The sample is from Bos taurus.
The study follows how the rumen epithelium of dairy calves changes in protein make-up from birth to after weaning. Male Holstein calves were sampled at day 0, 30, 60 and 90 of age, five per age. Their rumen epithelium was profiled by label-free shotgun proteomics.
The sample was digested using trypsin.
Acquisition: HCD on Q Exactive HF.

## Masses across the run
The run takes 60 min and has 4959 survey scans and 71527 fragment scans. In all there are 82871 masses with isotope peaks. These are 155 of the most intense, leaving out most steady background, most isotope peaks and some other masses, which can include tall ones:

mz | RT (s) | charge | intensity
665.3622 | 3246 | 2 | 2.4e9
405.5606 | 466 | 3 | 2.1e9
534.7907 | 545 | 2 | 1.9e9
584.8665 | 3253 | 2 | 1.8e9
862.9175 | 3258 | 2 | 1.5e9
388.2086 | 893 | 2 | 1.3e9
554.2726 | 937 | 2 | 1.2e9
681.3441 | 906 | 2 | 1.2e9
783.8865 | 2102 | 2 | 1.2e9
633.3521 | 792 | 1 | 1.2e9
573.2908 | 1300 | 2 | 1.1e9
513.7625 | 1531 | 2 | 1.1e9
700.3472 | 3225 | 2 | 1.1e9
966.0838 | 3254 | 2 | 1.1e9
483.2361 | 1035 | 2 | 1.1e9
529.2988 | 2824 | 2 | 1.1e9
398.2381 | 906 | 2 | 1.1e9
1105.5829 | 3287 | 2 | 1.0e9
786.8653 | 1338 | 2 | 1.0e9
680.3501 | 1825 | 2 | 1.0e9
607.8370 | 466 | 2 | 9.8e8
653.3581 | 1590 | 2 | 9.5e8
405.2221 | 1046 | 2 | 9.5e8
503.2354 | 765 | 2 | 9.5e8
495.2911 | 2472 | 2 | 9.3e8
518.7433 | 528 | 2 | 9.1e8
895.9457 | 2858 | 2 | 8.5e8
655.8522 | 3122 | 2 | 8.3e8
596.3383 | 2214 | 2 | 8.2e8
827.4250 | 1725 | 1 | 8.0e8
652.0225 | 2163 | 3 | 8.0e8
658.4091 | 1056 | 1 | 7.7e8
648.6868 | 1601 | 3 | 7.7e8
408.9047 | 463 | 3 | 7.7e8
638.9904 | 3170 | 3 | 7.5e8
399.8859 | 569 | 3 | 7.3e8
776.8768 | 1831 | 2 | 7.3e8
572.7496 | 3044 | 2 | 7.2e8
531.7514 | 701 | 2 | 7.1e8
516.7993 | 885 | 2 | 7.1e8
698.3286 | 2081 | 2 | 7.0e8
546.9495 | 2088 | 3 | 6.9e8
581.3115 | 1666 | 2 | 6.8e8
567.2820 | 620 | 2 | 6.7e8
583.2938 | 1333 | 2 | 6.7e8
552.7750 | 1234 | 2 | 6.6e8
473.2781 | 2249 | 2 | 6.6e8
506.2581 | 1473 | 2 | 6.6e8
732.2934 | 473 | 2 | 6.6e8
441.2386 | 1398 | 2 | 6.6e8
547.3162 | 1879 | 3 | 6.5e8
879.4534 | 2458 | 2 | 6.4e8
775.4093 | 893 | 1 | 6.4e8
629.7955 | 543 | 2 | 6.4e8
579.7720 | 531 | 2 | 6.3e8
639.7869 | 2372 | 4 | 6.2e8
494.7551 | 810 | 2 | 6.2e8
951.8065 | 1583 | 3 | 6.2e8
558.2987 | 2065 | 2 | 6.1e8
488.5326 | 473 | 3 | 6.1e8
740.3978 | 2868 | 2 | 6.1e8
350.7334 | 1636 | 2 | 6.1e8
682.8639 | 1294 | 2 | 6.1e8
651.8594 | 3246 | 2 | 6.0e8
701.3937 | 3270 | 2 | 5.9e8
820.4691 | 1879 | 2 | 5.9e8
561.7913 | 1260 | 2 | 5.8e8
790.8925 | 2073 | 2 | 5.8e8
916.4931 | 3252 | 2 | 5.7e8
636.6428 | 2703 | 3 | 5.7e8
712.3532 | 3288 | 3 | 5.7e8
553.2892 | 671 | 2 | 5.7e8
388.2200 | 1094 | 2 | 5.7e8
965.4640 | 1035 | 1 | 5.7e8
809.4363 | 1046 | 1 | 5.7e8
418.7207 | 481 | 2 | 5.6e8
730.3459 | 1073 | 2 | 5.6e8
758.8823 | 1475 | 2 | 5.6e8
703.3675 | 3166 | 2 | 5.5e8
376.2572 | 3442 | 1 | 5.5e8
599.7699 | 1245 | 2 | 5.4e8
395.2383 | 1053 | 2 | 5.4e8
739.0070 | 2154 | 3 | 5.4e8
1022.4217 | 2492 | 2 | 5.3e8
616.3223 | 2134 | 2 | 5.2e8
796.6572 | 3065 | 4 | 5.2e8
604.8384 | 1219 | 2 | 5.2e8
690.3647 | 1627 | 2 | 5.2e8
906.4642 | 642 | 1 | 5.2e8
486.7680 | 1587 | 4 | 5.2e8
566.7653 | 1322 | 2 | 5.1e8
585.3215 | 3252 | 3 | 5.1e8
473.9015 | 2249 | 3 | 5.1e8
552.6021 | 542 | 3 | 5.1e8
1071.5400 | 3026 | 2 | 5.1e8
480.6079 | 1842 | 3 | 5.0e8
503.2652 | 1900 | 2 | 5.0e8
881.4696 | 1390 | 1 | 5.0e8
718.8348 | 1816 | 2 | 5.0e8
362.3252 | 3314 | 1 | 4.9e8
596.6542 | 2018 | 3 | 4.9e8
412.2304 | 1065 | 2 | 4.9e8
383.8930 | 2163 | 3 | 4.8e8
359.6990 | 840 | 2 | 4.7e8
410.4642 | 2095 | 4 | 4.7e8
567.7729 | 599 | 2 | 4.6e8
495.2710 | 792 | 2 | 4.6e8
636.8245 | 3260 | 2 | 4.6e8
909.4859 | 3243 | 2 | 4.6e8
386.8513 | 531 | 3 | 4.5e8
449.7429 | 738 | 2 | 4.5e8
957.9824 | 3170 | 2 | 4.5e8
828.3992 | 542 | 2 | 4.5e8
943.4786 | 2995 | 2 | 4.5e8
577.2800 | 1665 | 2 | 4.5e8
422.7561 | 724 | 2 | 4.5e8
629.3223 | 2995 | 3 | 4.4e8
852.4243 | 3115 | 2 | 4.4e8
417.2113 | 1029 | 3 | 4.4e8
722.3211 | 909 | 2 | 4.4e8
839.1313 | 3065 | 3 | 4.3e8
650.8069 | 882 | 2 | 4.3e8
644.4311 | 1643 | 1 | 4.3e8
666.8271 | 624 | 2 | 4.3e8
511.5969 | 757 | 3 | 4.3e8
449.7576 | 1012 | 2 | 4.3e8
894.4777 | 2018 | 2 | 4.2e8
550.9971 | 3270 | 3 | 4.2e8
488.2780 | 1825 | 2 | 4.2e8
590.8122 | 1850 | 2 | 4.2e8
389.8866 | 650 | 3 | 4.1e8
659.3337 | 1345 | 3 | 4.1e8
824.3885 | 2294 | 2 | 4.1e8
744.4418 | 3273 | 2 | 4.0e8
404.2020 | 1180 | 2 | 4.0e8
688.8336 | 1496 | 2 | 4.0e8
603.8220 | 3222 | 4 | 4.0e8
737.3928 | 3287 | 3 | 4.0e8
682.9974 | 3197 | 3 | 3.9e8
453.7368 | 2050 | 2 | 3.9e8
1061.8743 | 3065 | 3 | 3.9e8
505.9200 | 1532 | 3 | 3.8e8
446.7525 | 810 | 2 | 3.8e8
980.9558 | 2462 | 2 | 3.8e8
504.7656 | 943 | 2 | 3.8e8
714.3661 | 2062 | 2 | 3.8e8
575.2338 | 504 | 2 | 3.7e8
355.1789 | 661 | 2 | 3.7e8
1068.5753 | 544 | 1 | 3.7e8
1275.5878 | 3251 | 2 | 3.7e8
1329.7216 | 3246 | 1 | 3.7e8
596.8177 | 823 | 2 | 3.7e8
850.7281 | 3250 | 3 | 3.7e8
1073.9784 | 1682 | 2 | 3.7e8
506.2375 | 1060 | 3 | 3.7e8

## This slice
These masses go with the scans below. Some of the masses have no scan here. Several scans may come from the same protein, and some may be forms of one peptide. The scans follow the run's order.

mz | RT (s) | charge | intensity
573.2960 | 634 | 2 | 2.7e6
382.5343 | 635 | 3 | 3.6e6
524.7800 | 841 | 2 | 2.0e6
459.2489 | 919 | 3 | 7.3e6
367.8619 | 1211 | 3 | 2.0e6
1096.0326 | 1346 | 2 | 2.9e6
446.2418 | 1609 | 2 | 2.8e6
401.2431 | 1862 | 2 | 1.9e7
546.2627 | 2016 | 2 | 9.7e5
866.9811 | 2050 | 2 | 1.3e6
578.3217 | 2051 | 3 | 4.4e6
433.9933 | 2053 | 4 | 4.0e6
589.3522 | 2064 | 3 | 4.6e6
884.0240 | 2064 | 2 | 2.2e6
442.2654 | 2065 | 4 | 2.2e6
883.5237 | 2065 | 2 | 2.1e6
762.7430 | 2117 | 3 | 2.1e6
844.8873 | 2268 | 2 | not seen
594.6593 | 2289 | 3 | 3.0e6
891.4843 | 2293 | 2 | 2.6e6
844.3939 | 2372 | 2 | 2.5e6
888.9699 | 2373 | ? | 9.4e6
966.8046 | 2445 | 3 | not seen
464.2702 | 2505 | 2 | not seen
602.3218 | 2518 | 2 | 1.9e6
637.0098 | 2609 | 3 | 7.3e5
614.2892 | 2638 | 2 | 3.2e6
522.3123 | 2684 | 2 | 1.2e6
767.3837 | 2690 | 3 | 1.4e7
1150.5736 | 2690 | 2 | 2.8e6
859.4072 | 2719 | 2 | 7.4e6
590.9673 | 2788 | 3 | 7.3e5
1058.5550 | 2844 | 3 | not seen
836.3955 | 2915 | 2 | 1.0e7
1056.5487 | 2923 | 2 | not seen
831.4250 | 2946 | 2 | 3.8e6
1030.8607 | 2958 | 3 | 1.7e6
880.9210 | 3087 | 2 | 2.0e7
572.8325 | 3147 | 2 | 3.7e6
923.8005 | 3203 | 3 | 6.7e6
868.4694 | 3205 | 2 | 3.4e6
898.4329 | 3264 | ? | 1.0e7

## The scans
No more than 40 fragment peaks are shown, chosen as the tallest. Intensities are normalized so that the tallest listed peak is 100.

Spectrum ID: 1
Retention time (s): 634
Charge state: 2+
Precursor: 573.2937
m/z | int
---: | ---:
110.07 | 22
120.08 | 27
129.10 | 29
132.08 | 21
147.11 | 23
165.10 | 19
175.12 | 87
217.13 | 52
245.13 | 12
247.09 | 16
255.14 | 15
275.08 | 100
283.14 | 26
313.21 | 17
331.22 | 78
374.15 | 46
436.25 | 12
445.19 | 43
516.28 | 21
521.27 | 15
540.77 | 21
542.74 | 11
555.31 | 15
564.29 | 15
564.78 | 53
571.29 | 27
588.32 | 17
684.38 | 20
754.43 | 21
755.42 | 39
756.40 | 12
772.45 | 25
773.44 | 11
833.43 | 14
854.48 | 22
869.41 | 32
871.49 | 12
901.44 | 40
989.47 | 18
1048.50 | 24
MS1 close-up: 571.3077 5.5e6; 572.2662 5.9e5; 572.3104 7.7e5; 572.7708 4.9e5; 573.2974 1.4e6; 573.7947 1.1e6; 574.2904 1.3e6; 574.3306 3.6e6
Annotation: 175.12 (y1 +R); 331.22 (y2 +R); 588.32 (y5 +AAD); 772.45 (y7 +AI); 436.25 (y8++ +V); 516.28 (y9++ +C(+57.02)); 275.08 (b2 +NC(+57.02)); 374.15 (b3 +V); 445.19 (b4 +A); 313.21 (y2-H2O); 571.29 (y5-NH3); 684.38 (y6-NH3); 754.43 (y7-H2O); 755.42 (y7-NH3); 854.48 (y8-NH3); 247.09 (a2); 564.29 (precursor-H2O++); 564.78 (precursor-NH3++)
Assignment: NC(+57.02)VAIAADRR, high

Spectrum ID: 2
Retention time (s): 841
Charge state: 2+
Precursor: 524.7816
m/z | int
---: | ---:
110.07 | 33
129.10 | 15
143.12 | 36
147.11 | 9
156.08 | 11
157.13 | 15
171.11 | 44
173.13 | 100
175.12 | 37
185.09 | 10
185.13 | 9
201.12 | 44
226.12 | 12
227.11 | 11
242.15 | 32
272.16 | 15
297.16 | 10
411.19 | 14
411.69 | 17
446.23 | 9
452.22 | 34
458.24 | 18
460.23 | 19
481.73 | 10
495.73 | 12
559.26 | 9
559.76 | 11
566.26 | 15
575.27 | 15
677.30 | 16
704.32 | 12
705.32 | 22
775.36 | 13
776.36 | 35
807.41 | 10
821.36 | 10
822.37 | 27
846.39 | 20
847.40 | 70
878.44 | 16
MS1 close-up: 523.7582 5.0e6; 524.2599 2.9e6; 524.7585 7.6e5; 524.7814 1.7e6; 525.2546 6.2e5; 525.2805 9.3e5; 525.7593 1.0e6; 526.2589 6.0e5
Annotation: 156.08 (y1 +H); 227.11 (y2 +A); 452.22 (y4 +PQ); 566.26 (y5 +N); 807.41 (y7 +LQ); 878.44 (y8 +A); 171.11 (b2 +AV); 242.15 (b3 +A); 677.30 (y6-NH3); 143.12 (a2); 297.16 (PQA internal); 110.07 (imm H)
Assignment: AVALQNPQAH, high

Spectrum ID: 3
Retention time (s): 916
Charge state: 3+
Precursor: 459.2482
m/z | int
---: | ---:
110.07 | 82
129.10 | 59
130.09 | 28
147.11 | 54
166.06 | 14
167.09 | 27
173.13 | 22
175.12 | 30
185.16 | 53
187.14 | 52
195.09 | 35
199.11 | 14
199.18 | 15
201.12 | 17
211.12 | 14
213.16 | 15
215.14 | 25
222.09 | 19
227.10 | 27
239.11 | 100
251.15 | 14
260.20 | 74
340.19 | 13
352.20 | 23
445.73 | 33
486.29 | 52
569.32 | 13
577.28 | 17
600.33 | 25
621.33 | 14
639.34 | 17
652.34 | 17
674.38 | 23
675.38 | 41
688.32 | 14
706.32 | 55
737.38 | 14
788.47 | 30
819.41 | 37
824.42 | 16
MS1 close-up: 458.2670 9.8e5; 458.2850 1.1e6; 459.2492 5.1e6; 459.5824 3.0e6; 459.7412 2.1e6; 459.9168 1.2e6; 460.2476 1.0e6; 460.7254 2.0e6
Annotation: 147.11 (y1 +K); 260.20 (y2 +L); 486.29 (y4 +PE); 600.33 (y5 +N); 824.42 (y7 +SH); 569.32 (y10++ +LSL); 239.11 (b2 +TH); 352.20 (b3 +L); 639.34 (b6 +SLS); 445.73 (b8++ +HN); 129.10 (y1-H2O); 130.09 (y1-NH3); 621.33 (b6-H2O); 211.12 (a2); 173.13 (LS-CO internal); 199.11 (PE-CO internal); 201.12 (LS internal); 227.10 (PE internal); 251.15 (HL internal); 340.19 (PEL internal); 110.07 (imm H)
Assignment: THLSLSHNPELK, high

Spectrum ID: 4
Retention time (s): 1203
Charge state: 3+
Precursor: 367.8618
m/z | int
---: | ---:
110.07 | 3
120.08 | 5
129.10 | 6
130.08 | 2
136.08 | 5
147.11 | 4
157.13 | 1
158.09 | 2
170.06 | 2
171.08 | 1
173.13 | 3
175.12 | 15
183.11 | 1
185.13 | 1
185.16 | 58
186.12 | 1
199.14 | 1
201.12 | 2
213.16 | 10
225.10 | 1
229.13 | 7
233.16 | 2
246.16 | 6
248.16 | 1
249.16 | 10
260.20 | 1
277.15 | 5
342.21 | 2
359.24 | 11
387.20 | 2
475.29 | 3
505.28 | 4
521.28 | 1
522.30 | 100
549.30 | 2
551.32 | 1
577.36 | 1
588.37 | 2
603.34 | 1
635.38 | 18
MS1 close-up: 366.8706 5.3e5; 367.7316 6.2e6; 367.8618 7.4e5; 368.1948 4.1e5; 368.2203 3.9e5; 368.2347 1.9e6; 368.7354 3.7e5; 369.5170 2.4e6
Annotation: 147.11 (y1 +K); 549.30 (y5); 387.20 (y7++ +SH); 129.10 (y1-H2O); 130.08 (y1-NH3); 201.12 (y2-NH3); 110.07 (imm H)
Assignment: QSLSHMLSAK, fairly high

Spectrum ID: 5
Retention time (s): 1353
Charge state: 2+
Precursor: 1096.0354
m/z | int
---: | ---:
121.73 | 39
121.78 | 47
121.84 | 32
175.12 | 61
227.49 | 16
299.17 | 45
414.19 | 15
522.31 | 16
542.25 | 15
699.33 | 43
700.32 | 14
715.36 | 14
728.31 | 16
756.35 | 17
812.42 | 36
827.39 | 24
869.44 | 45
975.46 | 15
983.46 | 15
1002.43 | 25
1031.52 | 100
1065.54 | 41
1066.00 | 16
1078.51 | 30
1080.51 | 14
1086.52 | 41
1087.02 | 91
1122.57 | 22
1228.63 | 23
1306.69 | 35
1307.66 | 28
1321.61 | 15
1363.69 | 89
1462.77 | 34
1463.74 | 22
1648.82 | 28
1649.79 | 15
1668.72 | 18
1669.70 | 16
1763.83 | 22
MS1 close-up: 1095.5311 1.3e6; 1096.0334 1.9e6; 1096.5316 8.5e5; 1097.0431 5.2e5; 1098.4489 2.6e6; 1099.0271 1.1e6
Annotation: 175.12 (y1 +R); 522.31 (y4 +PHL); 1228.63 (y10); 983.46 (y16++); 1668.72 (b14); 1086.52 (precursor-H2O++); 1087.02 (precursor-NH3++)
Assignment: SHHGEEERPEFVAYPHLR at M+1, low

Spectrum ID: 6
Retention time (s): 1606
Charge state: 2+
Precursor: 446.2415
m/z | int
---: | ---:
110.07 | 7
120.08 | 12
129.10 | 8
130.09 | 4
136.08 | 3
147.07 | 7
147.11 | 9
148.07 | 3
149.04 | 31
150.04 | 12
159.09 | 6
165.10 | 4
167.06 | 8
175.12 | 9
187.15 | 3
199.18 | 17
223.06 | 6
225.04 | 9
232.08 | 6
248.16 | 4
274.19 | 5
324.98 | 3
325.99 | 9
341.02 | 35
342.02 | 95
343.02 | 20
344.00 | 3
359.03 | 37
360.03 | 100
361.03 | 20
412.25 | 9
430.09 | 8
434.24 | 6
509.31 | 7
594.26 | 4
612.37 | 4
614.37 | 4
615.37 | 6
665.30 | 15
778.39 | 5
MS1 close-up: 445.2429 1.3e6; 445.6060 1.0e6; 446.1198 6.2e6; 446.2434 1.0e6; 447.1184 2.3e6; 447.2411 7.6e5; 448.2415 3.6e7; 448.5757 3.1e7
Annotation: 147.11 (y1 +K); 248.16 (y2 +T); 434.24 (y3 +W); 594.26 (y4 +C(+57.02)); 665.30 (y5 +A); 778.39 (y6 +I); 129.10 (y1-H2O); 130.09 (y1-NH3); 199.18 (a2); 159.09 (imm W)
Assignment: LIAC(+57.02)WTK, fairly high

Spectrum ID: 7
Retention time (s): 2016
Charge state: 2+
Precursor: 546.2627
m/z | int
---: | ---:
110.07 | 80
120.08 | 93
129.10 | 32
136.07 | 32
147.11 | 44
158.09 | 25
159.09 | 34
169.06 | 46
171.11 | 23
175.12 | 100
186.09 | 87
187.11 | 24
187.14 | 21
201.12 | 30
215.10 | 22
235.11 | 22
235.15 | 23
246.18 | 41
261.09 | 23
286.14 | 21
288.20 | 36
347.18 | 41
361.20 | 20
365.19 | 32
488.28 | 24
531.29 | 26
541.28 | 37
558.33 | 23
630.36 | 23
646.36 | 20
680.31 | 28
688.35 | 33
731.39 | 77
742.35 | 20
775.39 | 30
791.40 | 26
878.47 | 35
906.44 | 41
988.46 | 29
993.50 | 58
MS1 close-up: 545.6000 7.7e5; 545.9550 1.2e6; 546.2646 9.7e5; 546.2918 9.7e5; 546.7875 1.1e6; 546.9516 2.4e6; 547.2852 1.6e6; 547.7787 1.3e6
Annotation: 147.11 (y1 +K); 246.18 (y2 +V); 361.20 (y3 +D); 646.36 (y5 +VW); 775.39 (y6 +E); 906.44 (y7 +M); 186.09 (b2 +GQ); 129.10 (y1-H2O); 169.06 (b2-NH3); 158.09 (a2); 159.09 (imm W)
Assignment: GQMEVWDVK, high

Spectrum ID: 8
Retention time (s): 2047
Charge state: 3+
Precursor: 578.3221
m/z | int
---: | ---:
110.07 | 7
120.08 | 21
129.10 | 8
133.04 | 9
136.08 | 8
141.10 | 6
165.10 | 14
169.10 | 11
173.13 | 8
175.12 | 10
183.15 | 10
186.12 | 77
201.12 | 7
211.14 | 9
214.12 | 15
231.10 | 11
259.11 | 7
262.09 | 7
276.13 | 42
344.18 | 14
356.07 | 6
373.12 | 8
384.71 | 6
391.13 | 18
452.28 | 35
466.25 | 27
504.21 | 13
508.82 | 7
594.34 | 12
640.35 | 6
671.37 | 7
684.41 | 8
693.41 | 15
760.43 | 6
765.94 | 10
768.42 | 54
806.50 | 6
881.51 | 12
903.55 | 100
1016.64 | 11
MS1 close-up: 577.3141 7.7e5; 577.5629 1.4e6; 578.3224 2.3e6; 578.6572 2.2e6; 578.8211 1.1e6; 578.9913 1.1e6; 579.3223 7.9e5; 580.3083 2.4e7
Annotation: 175.12 (y1 +R); 466.25 (y4 +PHG); 594.34 (y5 +K); 693.41 (y6 +V); 806.50 (y7 +I); 903.55 (y8 +P); 452.28 (y8++); 1016.64 (y9 +L); 508.82 (y9++); 760.43 (y13++); 214.12 (b2 +NV); 186.12 (a2); 183.15 (LP-CO internal); 211.14 (LP internal); 231.10 (TE internal); 262.09 (C(+57.02)T internal); 344.18 (TEL internal); 373.12 (C(+57.02)TE-H2O internal); 391.13 (C(+57.02)TE internal); 504.21 (C(+57.02)TEL internal); 110.07 (imm H); 133.04 (imm C(cam))
Assignment: NVC(+57.02)TELLPIVKPHGR, high

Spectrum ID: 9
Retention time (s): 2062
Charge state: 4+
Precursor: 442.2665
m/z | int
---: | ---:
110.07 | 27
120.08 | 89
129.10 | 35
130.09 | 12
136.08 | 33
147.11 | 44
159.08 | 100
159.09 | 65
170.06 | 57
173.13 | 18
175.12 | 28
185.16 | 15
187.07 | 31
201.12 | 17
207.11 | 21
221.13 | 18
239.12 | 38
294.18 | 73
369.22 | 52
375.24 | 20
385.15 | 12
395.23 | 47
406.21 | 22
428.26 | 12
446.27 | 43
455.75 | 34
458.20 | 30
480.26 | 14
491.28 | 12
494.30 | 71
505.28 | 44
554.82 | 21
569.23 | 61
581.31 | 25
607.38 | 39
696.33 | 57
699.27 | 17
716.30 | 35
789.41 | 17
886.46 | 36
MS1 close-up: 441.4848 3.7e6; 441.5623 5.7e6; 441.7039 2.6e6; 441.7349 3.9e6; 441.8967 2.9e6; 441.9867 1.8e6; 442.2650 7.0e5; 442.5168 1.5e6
Annotation: 175.12 (y1 +R); 375.24 (y3 +TV); 446.27 (y4 +A); 406.21 (b7++); 455.75 (b8++ +V); 505.28 (b9++ +V); 554.82 (b10++ +V); 428.26 (y4-H2O); 110.07 (imm H); 136.08 (imm Y)
Assignment: YSGLRPHVVVLVATVR, fairly high

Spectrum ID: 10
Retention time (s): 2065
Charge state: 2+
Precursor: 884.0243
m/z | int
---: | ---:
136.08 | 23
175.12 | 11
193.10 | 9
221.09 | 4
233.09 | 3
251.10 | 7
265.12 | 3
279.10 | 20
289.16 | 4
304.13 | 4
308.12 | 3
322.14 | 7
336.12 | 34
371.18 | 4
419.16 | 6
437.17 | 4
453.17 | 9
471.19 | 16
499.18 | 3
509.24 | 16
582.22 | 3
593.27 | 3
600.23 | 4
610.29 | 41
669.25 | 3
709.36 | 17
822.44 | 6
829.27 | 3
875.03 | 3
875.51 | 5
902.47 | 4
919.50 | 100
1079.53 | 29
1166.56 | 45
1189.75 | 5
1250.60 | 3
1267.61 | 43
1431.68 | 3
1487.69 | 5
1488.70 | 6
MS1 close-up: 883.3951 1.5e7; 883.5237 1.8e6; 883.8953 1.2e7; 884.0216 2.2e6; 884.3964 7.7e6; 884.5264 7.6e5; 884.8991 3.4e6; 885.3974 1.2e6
Annotation: 175.12 (y1 +R); 1189.75 (y11); 251.10 (b2 +YS); 308.12 (b3 +G); 233.09 (b2-H2O); 875.03 (precursor-NH3++); 136.08 (imm Y)
Assignment: YSGLRPHVVVLVATVR at M+1, low

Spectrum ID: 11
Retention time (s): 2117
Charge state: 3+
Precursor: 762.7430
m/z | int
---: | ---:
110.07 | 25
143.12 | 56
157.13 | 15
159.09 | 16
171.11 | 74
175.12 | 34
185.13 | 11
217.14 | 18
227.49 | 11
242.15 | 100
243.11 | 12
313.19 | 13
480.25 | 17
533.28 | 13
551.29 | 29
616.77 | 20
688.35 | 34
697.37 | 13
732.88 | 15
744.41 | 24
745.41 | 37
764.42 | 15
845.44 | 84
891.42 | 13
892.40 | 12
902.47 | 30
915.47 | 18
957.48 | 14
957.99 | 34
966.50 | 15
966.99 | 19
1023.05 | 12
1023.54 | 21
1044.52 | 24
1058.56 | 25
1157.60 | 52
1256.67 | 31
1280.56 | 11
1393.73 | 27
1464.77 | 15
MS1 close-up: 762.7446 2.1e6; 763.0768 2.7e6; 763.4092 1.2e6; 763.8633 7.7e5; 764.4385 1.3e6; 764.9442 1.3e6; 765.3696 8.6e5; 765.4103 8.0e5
Compared with scan 2, the neutral mass is about 1237.66 Da heavier. Recurring here: that scan's b2 and b3. Moved by the same mass: scan 2's y1 to 1393.73 (y12 here), y2 to 1464.77 (y13 here).
Annotation: 175.12 (y1 +R); 480.25 (y4 +AAY); 551.29 (y5 +A); 688.35 (y6 +H); 915.47 (y8 +NL); 1044.52 (y9 +E); 1157.60 (y10 +I); 1256.67 (y11 +V); 1393.73 (y12 +H); 697.37 (y12++); 1464.77 (y13 +A); 732.88 (y13++); 845.44 (y15++ +PQ); 902.47 (y16++ +N); 966.50 (y17++ +Q); 1023.05 (y18++ +L); 1058.56 (y19++ +A); 171.11 (b2 +AV); 242.15 (b3 +A); 957.48 (y17-H2O++); 957.99 (y17-NH3++); 143.12 (a2); 157.13 (AL-CO internal); 185.13 (AL internal); 243.11 (QN internal); 313.19 (ALQ internal); 110.07 (imm H)
Assignment: AVALQNPQAHVIENLHAAAYR, high

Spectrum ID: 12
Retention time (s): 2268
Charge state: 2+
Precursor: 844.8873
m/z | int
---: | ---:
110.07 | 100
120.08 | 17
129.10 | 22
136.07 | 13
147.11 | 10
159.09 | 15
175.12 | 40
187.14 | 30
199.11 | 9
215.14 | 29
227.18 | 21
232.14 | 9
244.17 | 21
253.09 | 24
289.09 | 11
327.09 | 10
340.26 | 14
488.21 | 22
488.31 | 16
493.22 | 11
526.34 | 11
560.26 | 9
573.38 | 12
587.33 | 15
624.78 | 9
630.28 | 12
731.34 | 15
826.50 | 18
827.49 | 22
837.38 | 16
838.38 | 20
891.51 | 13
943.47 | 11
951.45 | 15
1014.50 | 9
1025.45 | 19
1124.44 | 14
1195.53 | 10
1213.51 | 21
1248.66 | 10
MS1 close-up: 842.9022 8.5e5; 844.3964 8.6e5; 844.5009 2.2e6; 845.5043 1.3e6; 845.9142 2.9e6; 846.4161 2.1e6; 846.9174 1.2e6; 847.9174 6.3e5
Annotation: 175.12 (y1 +R); 232.14 (y2 +G); 837.38 (y8); 1025.45 (y10 +GM); 215.14 (b2 +TI); 187.14 (a2); 120.08 (imm F); 838.38 (y8 isotope)
Assignment: TILTSM(+15.99)GMGDAFSQGR at M+1, medium

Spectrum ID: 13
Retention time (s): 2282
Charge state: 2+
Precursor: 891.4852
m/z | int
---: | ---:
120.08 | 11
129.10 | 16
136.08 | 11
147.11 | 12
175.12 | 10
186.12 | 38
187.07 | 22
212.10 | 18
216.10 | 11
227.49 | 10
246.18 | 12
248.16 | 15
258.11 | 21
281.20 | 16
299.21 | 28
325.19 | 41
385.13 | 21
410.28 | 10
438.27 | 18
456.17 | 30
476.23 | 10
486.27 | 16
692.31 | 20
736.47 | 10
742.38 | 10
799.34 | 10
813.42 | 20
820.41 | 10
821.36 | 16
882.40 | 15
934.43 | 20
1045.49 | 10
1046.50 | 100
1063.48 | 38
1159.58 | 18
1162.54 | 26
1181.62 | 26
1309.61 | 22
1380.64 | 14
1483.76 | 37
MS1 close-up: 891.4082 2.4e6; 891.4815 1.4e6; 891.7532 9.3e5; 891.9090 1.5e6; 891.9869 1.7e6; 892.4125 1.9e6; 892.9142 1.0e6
Annotation: 147.11 (y1 +K); 248.16 (y2 +T); 1046.50 (y10); 1159.58 (y11 +L); 1483.76 (y14 +PNL); 742.38 (y14++); 186.12 (b2 +GK); 299.21 (b3 +I); 736.47 (b7); 129.10 (y1-H2O); 281.20 (b3-H2O); 325.19 (IPN internal); 438.27 (IPNL internal)
Assignment: GKIPNLLPEGSVDVDTK, fairly high
Apparently also in the isolation window: QSGEAFVELESEDDVK, 2+, precursor 891.41. Ions: 216.10 (b2); 246.18 (y2); 476.23 (y4); 692.31 (y6); 1063.48 (y9); 1309.61 (y11); 1380.64 (y12)

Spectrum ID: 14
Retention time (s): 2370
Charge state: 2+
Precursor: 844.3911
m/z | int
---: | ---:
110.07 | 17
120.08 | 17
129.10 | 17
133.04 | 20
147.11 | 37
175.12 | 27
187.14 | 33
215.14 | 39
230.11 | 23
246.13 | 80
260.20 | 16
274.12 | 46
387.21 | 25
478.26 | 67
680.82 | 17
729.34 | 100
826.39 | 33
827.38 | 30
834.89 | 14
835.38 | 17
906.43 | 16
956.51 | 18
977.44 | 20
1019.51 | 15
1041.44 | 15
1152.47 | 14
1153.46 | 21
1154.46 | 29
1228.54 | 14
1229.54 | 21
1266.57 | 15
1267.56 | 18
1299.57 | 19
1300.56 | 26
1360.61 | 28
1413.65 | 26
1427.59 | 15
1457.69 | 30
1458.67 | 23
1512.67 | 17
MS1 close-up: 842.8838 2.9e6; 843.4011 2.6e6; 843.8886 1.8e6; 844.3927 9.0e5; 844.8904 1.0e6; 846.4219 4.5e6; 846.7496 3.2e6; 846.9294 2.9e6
Annotation: 175.12 (y1 +R); 1041.44 (y10); 215.14 (b2 +TI); 977.44 (y10-CH4SO); 1154.46 (y11-H2O); 187.14 (a2); 835.38 (precursor-H2O++); 120.08 (imm F)
Assignment: TILTSMGM(+15.99)GDAFSQGR, low

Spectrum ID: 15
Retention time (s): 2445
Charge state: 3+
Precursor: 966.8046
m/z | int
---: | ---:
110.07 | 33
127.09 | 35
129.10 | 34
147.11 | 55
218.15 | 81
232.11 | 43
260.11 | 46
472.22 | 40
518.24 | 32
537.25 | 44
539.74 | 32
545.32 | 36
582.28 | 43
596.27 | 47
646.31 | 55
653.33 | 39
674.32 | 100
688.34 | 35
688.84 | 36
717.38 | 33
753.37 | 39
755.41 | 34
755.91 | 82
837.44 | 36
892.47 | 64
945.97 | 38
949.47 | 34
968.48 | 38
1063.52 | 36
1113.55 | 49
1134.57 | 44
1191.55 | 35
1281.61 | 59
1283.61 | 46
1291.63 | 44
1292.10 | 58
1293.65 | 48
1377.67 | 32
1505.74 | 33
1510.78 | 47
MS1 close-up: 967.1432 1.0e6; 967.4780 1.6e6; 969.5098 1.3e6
Annotation: 147.11 (y1 +K); 218.15 (y2 +A); 545.32 (y5 +LDV); 717.38 (y7 +GD); 1281.61 (y12); 537.25 (b5); 674.32 (b6 +H); 539.74 (b9++ +PC(+57.02)F); 1191.55 (b10 +I); 596.27 (b10++); 688.34 (b12++ +IA); 1291.63 (b23++); 129.10 (y1-H2O); 1377.67 (y13-NH3); 688.84 (y13-H2O++); 1505.74 (y14-H2O); 753.37 (b7-H2O); 518.24 (PC(+57.02)FI internal); 110.07 (imm H)
Assignment: WVGGHHPC(+57.02)FIIAEIGQNHQGDLDVAK, fairly high

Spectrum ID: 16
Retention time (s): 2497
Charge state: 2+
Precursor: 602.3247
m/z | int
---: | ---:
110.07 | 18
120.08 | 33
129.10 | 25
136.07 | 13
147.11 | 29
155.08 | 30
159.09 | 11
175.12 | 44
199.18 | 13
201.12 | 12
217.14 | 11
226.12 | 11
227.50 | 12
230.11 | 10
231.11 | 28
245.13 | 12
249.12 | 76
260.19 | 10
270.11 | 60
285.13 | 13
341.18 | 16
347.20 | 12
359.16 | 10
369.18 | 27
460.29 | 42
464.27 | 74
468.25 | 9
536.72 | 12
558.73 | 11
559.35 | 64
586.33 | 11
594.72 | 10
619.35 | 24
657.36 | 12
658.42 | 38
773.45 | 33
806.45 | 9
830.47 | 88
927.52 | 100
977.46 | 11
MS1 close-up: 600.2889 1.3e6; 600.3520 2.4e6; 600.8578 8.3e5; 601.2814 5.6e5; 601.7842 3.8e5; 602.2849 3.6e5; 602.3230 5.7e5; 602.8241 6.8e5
Annotation: 175.12 (y1 +R); 347.20 (y3 +TA); 460.29 (y4 +L); 559.35 (y5 +V); 658.42 (y6 +V); 773.45 (y7 +D); 830.47 (y8 +G); 927.52 (y9 +P); 464.27 (y9++); 249.12 (a2); 155.08 (PG internal); 245.13 (FP internal); 270.11 (PGD internal); 369.18 (PGDV internal); 468.25 (PGDVV internal); 120.08 (imm F)
Assignment: EFPGDVVLTAR, high

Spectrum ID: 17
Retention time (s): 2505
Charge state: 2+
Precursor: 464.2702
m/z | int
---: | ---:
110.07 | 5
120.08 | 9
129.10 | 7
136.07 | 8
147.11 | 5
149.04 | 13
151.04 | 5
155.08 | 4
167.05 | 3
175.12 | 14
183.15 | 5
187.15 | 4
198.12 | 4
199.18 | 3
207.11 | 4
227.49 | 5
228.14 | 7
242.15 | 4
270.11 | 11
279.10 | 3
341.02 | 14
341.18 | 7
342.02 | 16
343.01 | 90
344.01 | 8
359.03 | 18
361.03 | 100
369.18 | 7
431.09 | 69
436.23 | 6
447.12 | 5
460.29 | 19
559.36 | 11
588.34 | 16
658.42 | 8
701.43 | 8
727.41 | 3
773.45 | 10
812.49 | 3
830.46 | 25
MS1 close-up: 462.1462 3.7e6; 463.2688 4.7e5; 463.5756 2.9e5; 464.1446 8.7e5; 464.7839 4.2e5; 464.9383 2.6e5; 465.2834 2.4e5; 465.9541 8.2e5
Against scan 16, the neutral mass is about 276.11 Da lighter. The peaks in common include scan 16's y1, y4, y5, y6, y7 and y8.
Annotation: 175.12 (y1 +R); 460.29 (y4 +LTA); 559.36 (y5 +V); 658.42 (y6 +V); 773.45 (y7 +D); 830.46 (y8 +G); 155.08 (b2 +PG); 270.11 (b3 +D); 369.18 (b4 +V); 341.18 (a4)
Assignment: PGDVVLTAR, fairly high

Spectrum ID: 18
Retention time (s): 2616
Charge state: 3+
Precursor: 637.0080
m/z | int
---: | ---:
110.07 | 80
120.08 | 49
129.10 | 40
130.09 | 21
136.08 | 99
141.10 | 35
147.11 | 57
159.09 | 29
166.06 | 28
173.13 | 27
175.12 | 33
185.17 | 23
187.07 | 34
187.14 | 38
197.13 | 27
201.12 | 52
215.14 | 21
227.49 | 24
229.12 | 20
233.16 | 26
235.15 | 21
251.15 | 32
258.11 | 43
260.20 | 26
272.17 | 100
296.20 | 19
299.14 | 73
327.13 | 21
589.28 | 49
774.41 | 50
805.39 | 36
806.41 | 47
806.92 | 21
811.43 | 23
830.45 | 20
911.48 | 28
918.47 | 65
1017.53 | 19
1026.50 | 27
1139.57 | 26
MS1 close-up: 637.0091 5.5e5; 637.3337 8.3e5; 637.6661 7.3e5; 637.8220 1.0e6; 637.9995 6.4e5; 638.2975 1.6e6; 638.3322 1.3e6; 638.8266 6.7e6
Annotation: 147.11 (y1 +K); 260.20 (y2 +L); 251.15 (b2 +IH); 129.10 (y1-H2O); 130.09 (y1-NH3); 805.39 (b7-NH3); 110.07 (imm H); 136.08 (imm Y)
Assignment: IHNSELQHYVLDTVLK, low

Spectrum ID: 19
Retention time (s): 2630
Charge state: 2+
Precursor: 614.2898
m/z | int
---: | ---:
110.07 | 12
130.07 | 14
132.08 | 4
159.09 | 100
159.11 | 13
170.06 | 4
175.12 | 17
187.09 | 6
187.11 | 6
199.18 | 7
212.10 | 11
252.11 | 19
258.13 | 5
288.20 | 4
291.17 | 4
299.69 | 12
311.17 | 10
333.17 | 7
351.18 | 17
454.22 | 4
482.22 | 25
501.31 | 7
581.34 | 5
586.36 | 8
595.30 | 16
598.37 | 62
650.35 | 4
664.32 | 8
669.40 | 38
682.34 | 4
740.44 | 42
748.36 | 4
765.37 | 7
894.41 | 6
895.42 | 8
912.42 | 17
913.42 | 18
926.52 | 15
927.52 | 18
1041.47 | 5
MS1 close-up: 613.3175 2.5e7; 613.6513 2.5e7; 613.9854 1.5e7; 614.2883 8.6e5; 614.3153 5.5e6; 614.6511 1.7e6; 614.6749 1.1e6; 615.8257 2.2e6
Annotation: 650.35 (y5); 912.42 (y7 +MM); 1041.47 (y8 +E); 187.11 (b2 +SV); 894.41 (y7-H2O); 895.42 (y7-NH3); 159.11 (a2); 913.42 (y7 isotope)
Assignment: SVEMMFLNEK, fairly high
Apparently also in the isolation window: HNVMISTEWAAPNVLR, 3+, precursor 613.32. Ions: 175.12 (y1); 252.11 (b2); 288.20 (y2); 351.18 (b3); 482.22 (b4); 501.31 (y4); 595.30 (b5); 598.37 (y5); 669.40 (y6); 682.34 (b6); 740.44 (y7); 926.52 (y8)

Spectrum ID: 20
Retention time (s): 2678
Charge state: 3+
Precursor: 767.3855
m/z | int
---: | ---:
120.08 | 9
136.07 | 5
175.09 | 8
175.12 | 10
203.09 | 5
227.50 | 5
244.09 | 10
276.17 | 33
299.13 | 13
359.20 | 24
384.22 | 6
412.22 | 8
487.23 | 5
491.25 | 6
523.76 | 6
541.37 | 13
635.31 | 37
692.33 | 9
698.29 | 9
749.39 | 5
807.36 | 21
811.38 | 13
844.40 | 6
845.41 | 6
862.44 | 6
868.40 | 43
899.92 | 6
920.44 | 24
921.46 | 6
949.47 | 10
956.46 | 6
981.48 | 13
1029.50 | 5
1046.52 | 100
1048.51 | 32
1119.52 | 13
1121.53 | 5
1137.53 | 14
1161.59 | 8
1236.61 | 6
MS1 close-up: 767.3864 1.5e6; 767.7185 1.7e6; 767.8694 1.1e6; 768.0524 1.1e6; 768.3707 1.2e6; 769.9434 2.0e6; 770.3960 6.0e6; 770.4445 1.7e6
Annotation: 175.12 (y1 +R); 276.17 (y2 +T); 635.31 (y5 +PFD); 862.44 (y7 +NI); 949.47 (y8 +S); 1046.52 (y9 +P); 523.76 (y9++); 698.29 (b6); 811.38 (b7 +L); 868.40 (b8 +G); 981.48 (b9 +L); 845.41 (y7-NH3); 1029.50 (y9-NH3); 1137.53 (b11-H2O); 1236.61 (b12-H2O); 299.13 (PSN internal); 412.22 (PSNI internal); 120.08 (imm F)
Assignment: VVHC(+57.02)SDLGLSSVPSNIPFDTR, high

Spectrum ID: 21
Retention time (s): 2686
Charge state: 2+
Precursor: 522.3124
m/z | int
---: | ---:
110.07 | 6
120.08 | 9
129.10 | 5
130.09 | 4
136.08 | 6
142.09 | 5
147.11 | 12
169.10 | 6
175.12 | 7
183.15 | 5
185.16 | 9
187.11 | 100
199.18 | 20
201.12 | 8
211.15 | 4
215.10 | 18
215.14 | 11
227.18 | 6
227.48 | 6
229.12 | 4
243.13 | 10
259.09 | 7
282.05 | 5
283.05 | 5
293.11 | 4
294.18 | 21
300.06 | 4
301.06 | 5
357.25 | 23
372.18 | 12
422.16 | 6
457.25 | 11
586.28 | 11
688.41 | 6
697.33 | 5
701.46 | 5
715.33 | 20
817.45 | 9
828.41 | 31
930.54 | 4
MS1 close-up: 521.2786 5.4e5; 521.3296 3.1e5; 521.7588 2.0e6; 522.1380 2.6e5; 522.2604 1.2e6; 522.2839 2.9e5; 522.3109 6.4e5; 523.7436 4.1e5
Annotation: 147.11 (y1 +K); 357.25 (y3 +PI); 688.41 (y6 +SMI); 817.45 (y7 +E); 930.54 (y8 +L); 227.18 (b2 +LL); 129.10 (y1-H2O); 130.09 (y1-NH3); 199.18 (a2)
Assignment: LLESMIPIK, high

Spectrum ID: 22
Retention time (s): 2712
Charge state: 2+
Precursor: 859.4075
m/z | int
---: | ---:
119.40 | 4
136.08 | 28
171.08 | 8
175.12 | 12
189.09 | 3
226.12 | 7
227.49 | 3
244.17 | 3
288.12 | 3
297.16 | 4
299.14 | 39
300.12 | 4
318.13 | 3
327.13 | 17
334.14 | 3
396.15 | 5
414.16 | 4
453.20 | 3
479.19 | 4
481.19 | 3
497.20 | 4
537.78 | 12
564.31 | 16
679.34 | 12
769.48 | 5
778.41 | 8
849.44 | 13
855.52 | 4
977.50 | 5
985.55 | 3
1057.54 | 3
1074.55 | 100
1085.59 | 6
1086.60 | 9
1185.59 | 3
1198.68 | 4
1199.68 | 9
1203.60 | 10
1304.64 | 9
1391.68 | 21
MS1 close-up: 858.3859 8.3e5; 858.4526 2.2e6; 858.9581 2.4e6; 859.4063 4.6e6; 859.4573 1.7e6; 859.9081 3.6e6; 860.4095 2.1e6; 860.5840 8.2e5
Annotation: 175.12 (y1 +R); 564.31 (y4 +FLE); 679.34 (y5 +D); 778.41 (y6 +V); 849.44 (y7 +A); 977.50 (y8 +Q); 1074.55 (y9 +P); 537.78 (y9++); 1203.60 (y10 +E); 1304.64 (y11 +T); 1391.68 (y12 +S); 327.13 (b2 +YY); 414.16 (b3 +S); 1057.54 (y9-NH3); 1185.59 (y10-H2O); 396.15 (b3-H2O); 497.20 (b4-H2O); 299.14 (a2); 171.08 (ST-H2O internal); 189.09 (ST internal); 226.12 (PQ internal); 297.16 (PQA internal); 300.12 (STE-H2O internal); 318.13 (STE internal); 481.19 (YSTE internal); 136.08 (imm Y)
Assignment: YYSTEPQAVDFLER, high

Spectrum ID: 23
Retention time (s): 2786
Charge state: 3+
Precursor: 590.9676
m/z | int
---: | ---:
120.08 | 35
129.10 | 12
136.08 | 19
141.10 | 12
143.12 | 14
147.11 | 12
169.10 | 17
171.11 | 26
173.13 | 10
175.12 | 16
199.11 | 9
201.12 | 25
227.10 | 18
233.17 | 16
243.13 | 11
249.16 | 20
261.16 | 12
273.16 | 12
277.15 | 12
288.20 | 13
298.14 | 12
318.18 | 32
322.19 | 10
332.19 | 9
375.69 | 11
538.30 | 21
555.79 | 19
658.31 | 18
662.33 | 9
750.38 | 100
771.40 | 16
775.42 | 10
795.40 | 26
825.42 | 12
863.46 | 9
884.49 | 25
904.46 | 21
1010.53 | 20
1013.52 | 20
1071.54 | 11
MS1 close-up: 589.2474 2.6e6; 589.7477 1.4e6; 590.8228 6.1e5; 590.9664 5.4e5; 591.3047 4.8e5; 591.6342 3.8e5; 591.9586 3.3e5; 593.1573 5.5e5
Annotation: 175.12 (y1 +R); 795.40 (y6); 1071.54 (y8 +YI); 201.12 (b2 +LS); 173.13 (a2); 120.08 (imm F); 136.08 (imm Y)
Assignment: LSQELEYITEDFKR, fairly high

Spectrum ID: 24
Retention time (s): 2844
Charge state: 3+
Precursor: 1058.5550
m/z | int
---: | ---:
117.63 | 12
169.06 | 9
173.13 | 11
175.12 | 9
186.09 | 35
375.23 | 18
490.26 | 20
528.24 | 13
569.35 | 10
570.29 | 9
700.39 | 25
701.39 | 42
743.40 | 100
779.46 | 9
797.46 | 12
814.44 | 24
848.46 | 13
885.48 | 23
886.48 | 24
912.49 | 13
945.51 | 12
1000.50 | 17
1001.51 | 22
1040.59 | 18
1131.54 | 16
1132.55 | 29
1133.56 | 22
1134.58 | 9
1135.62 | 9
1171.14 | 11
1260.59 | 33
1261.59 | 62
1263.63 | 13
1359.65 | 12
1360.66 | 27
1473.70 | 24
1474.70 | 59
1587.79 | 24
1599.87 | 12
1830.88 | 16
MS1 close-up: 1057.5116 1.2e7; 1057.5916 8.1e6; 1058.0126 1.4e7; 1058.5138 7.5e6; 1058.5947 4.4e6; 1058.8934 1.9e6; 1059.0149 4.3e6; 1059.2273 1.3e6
Annotation: 175.12 (y1 +R); 779.46 (y7); 1599.87 (y15); 1135.62 (y21++); 1171.14 (y22++ +A); 743.40 (y14-NH3++); 173.13 (a2)
Assignment: SIFGEDALANVSIEKPIQQGPEAPVTGHIR, low
Apparently also in the isolation window: GQVGGEINVEMDAAPGVDLSR, 2+, precursor 1057.51. Ions: 186.09 (b2); 375.23 (y3); 528.24 (b6); 814.44 (y8); 885.48 (y9); 1000.50 (y10); 1131.54 (y11); 1260.59 (y12); 1473.70 (y14)

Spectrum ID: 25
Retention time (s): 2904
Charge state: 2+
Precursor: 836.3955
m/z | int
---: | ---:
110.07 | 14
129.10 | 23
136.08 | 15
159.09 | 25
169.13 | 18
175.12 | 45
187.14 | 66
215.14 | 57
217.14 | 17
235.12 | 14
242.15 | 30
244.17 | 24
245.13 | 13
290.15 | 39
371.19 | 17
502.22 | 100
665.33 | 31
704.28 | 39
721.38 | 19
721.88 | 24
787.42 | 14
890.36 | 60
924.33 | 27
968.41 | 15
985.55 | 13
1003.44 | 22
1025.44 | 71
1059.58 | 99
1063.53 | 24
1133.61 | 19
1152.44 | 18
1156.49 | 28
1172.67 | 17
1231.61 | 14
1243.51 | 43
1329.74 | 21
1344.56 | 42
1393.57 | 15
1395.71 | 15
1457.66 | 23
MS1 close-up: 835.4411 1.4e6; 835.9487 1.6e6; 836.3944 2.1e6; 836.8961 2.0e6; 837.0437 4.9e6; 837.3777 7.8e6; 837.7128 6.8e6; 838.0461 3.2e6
Annotation: 175.12 (y1 +R); 665.33 (y6); 968.41 (y9 +MGD); 1025.44 (y10 +G); 1156.49 (y11 +M); 1243.51 (y12 +S); 1344.56 (y13 +T); 1457.66 (y14 +L); 215.14 (b2 +TI); 187.14 (a2)
Assignment: TILTSMGMGDAFSQGR, high
Apparently also in the isolation window: LQEVPHEGPMC(+57.02)DLLWSDPDDR, 3+, precursor 837.04. Ions: 242.15 (b2); 290.15 (y2); 371.19 (b3); 502.22 (y4); 704.28 (y6); 890.36 (y7); 1003.44 (y8)

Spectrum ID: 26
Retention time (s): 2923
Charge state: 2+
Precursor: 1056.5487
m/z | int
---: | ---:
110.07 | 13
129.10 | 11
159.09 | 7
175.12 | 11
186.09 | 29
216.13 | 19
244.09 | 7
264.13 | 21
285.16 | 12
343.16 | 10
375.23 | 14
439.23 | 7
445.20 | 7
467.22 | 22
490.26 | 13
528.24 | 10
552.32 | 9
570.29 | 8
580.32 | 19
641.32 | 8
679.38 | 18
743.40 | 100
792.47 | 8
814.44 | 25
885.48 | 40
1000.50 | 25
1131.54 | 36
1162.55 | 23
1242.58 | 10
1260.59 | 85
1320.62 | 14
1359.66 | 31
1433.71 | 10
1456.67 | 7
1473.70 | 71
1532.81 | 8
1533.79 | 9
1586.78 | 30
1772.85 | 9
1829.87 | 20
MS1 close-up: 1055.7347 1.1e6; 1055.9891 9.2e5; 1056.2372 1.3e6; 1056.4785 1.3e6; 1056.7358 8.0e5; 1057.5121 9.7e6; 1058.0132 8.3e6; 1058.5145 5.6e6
Annotation: 1162.55 (y10); 1320.62 (y12 +GT); 1433.71 (y13 +I); 467.22 (b4); 679.38 (b6 +IV); 792.47 (b7 +I); 129.10 (y1-H2O); 216.13 (y2-H2O); 439.23 (a4); 110.07 (imm H); 159.09 (imm W)
Assignment: ISEHIVIGTPGTVLDWC(+57.02)SK, fairly high
Apparently also in the isolation window: GQVGGEINVEMDAAPGVDLSR, 2+, precursor 1057.51. Ions: 175.12 (y1); 186.09 (b2); 285.16 (b3); 375.23 (y3); 490.26 (y4); 528.24 (b6); 641.32 (b7); 743.40 (y7); 814.44 (y8); 885.48 (y9); 1000.50 (y10); 1131.54 (y11); 1260.59 (y12); 1359.66 (y13); 1473.70 (y14); 1586.78 (y15); 1772.85 (y17); 1829.87 (y18)

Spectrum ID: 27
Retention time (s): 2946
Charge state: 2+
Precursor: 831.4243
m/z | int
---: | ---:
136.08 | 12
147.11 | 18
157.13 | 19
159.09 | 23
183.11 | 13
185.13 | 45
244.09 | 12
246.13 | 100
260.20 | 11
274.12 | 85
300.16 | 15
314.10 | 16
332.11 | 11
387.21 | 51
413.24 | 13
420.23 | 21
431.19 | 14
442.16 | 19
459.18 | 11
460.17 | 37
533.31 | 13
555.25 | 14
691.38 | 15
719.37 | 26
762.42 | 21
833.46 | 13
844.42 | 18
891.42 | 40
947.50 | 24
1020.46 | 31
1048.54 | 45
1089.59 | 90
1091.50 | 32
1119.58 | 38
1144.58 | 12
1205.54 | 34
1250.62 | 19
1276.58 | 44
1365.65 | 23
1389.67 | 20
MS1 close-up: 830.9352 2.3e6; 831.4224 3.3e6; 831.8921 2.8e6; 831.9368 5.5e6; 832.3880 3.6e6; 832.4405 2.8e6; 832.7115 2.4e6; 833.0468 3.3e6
Annotation: 147.11 (y1 +K); 1089.59 (y9); 332.11 (b3 +DDT); 460.17 (b5 +AG); 314.10 (b3-H2O); 442.16 (b5-H2O); 555.25 (b6-H2O); 136.08 (imm Y)
Assignment: DDTAGIPNLQLYDVK, fairly high

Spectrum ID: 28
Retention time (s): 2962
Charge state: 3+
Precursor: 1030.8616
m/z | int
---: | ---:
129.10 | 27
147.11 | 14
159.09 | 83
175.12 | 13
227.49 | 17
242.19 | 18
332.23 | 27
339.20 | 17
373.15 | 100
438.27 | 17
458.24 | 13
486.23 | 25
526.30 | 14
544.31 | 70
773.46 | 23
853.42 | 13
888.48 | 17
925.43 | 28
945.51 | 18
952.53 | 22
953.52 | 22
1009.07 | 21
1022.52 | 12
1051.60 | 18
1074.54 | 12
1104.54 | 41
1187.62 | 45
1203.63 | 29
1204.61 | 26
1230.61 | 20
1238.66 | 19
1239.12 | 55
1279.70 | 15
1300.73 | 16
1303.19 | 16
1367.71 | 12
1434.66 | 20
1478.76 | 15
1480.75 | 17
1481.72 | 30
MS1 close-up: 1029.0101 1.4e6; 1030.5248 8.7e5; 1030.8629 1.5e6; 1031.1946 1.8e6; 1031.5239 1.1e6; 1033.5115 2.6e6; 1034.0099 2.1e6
Annotation: 147.11 (y1 +K); 332.23 (y3 +GK); 544.31 (y5 +PN(+0.98)); 773.46 (y7 +TK); 888.48 (y8 +D); 1104.54 (y10 +TD); 1203.63 (y11 +V); 1480.75 (y13 +NY); 373.15 (b3 +GEW); 486.23 (b4 +I); 952.53 (b9); 1051.60 (b10 +V); 526.30 (b10++); 1279.70 (b12 +ID); 129.10 (y1-H2O); 1478.76 (b14-H2O); 458.24 (a4); 242.19 (IK internal); 339.20 (PGAI internal); 438.27 (PGAIV internal); 159.09 (imm W)
Assignment: GEWIKPGAIVIDC(+57.02)GINYVTDDTKPN(+0.98)GKK at M+1, fairly high

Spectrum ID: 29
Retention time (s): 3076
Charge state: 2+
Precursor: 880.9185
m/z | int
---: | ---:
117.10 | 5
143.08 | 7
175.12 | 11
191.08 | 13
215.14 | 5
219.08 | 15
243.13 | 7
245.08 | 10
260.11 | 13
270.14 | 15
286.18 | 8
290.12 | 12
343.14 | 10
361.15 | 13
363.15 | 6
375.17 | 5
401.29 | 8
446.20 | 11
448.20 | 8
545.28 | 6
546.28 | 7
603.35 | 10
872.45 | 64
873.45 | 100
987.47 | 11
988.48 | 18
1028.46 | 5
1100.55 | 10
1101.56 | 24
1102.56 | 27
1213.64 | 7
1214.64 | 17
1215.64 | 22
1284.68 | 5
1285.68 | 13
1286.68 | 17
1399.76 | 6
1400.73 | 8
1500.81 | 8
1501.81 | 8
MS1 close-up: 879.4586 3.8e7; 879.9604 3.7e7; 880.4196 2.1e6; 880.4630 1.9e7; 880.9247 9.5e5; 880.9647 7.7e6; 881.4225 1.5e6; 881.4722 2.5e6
Annotation: 219.08 (b2 +SM); 290.12 (b3 +A); 361.15 (b4 +A); 243.13 (y2-H2O); 343.14 (b4-H2O); 191.08 (a2)
Assignment: SMAASGNLGHTPFIDEL at M+1, low / SMAASGN(+0.98)LGHTPFIDEL, very low
The extra dalton could be deamidation or an isotope peak.

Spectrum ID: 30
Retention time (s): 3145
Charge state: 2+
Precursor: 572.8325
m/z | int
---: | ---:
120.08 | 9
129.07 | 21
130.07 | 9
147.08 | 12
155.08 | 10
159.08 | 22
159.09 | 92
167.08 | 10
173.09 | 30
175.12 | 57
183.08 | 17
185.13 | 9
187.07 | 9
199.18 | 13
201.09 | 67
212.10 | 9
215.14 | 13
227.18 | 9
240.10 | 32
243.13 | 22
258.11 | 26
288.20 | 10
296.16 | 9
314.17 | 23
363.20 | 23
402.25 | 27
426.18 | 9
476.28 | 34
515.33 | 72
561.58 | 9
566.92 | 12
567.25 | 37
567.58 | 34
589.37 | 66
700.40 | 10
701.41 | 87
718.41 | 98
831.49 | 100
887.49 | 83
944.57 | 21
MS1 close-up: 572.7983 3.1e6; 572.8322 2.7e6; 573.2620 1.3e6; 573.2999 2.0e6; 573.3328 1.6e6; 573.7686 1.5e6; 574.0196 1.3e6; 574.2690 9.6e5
Annotation: 175.12 (y1 +R); 363.20 (y3 +TS); 476.28 (y4 +I); 589.37 (y5 +L); 718.41 (y6 +E); 831.49 (y7 +L); 944.57 (y8 +I); 201.09 (b2 +EA); 314.17 (b3 +I); 700.40 (y6-H2O); 183.08 (b2-H2O); 296.16 (b3-H2O); 173.09 (a2); 185.13 (AI internal); 199.18 (IL-CO internal); 215.14 (IT internal); 227.18 (IL internal); 243.13 (LE internal)
Assignment: EAILELITSR, high

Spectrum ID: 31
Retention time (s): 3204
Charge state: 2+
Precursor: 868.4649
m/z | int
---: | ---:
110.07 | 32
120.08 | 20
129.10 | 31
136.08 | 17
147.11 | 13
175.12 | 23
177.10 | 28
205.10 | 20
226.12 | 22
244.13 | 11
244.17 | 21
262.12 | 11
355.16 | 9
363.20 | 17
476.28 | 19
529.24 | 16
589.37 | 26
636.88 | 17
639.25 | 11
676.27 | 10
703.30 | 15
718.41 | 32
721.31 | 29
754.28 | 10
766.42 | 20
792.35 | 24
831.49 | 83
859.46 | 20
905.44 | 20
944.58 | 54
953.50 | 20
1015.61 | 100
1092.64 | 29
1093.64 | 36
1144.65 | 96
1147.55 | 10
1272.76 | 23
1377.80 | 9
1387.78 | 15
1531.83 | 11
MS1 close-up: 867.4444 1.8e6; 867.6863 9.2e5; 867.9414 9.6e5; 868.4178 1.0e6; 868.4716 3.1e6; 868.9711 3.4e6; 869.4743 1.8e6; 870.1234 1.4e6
Relative to scan 30, this peptide measures about 591.26 Da heavier. The peaks in common include that scan's y1, y3, y4, y5, y6, y7 and y8. Shifted by that mass: that scan's b2 to 792.35 (b8 here), b3 to 905.44 (b9 here).
Annotation: 175.12 (y1 +R); 363.20 (y3 +TS); 476.28 (y4 +I); 589.37 (y5 +L); 718.41 (y6 +E); 831.49 (y7 +L); 944.58 (y8 +I); 1015.61 (y9 +A); 1144.65 (y10 +E); 1272.76 (y11 +K); 636.88 (y11++); 1387.78 (y12 +D); 1531.83 (y14 +GS); 766.42 (y14++); 205.10 (b2 +GF); 262.12 (b3 +G); 721.31 (b7); 792.35 (b8 +A); 905.44 (b9 +I); 1147.55 (b11 +LE); 703.30 (b7-H2O); 177.10 (a2); 859.46 (precursor-H2O++); 244.13 (DK internal); 120.08 (imm F)
Assignment: GFGSDKEAILELITSR, high

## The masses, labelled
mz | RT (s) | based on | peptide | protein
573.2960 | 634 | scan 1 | NC(+57.02)VAIAADRR | PSMB3
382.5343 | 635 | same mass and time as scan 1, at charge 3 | NC(+57.02)VAIAADRR | PSMB3
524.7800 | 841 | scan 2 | AVALQNPQAH | UQCRC2
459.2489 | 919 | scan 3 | THLSLSHNPELK | MTHFD1
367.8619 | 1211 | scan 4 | QSLSHMLSAK | COPB1
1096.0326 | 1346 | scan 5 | SHHGEEERPEFVAYPHLR at M+1 (uncertain) | COX6A1, if the peptide is right
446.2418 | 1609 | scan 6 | LIAC(+57.02)WTK | SEC31A
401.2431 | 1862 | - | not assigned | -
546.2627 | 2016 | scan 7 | GQMEVWDVK | EIF2A
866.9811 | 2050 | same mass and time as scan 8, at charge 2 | NVC(+57.02)TELLPIVKPHGR | CBR3
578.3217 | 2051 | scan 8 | NVC(+57.02)TELLPIVKPHGR | CBR3
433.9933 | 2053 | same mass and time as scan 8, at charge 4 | NVC(+57.02)TELLPIVKPHGR | CBR3
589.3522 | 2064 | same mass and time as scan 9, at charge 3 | YSGLRPHVVVLVATVR | MTHFD1
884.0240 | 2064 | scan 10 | YSGLRPHVVVLVATVR at M+1 (only a guess) | MTHFD1, if the peptide is right
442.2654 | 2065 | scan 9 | YSGLRPHVVVLVATVR | MTHFD1
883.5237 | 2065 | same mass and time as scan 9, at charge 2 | YSGLRPHVVVLVATVR | MTHFD1
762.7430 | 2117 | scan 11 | AVALQNPQAHVIENLHAAAYR | UQCRC2
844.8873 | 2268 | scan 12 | TILTSM(+15.99)GMGDAFSQGR at M+1 (uncertain) | Uncharacterized protein (F1MG91), if the peptide is right
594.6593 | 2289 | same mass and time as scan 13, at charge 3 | GKIPNLLPEGSVDVDTK | Uncharacterized protein (F1MG91)
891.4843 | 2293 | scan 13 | GKIPNLLPEGSVDVDTK | Uncharacterized protein (F1MG91)
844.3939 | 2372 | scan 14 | TILTSMGM(+15.99)GDAFSQGR (uncertain) | Uncharacterized protein (F1MG91), if the peptide is right
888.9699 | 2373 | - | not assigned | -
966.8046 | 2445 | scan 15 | WVGGHHPC(+57.02)FIIAEIGQNHQGDLDVAK | NANS
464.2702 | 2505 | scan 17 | PGDVVLTAR | CBR3
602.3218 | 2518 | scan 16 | EFPGDVVLTAR | CBR3
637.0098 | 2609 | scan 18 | IHNSELQHYVLDTVLK (uncertain) | a variant or close relative of DARS2, if the peptide is right
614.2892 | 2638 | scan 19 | SVEMMFLNEK | Uncharacterized protein (F1MG91)
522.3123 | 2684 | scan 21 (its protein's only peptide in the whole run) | LLESMIPIK | YIPF3 (rests on one peptide)
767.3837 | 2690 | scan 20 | VVHC(+57.02)SDLGLSSVPSNIPFDTR | ASPN
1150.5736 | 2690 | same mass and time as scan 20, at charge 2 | VVHC(+57.02)SDLGLSSVPSNIPFDTR | ASPN
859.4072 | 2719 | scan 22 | YYSTEPQAVDFLER | Uncharacterized protein (F1MG91)
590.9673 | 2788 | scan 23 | LSQELEYITEDFKR | TPR
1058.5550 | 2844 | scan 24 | SIFGEDALANVSIEKPIQQGPEAPVTGHIR (uncertain) | COPB1, if the peptide is right
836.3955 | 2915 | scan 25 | TILTSMGMGDAFSQGR | Uncharacterized protein (F1MG91)
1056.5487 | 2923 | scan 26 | ISEHIVIGTPGTVLDWC(+57.02)SK | DDX19A
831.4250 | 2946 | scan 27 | DDTAGIPNLQLYDVK | EIF2A
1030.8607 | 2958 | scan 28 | GEWIKPGAIVIDC(+57.02)GINYVTDDTKPN(+0.98)GKK at M+1 | MTHFD1
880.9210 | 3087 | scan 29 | SMAASGNLGHTPFIDEL at M+1 (only a guess) | UQCRC2, if the peptide is right
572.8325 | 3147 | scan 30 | EAILELITSR | ANXA6
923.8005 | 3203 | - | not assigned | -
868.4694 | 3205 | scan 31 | GFGSDKEAILELITSR | ANXA6
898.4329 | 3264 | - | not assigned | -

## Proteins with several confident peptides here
- Scans 2 and 11: 2 peptides of Cytochrome b-c1 complex subunit 2, mitochondrial (UQCRC2, P23004). These scans cover residues 163-183 of its 453 residues. Scan 29 may belong here too.
- Scans 3, 9 and 28: 3 peptides of C-1-tetrahydrofolate synthase, cytoplasmic (MTHFD1, A4FUD0). These scans cover residues 224-251, 687-702 and 867-878 of its 935 residues. Scan 10 may belong here too.
- Scans 7 and 27: 2 peptides of Eukaryotic translation initiation factor 2A (EIF2A, A0AAA9SB04). These scans cover residues 101-115 and 339-347 of its 613 residues.
- Scans 8, 16 and 17: 3 peptides of Carbonyl reductase (NADPH) (CBR3, Q0VC97). These scans cover residues 28-38 and 120-134 of its 277 residues.
- Scans 13, 19, 22 and 25: 4 peptides of Uncharacterized protein (LOC281376, F1MG91). These scans cover residues 149-162, 180-196, 232-241 and 323-338 of its 416 residues. Scans 12 and 14 may belong here too.
- Scans 30 and 31: 2 peptides of Annexin A6 (ANXA6, P79134). These scans cover residues 35-50 of its 673 residues.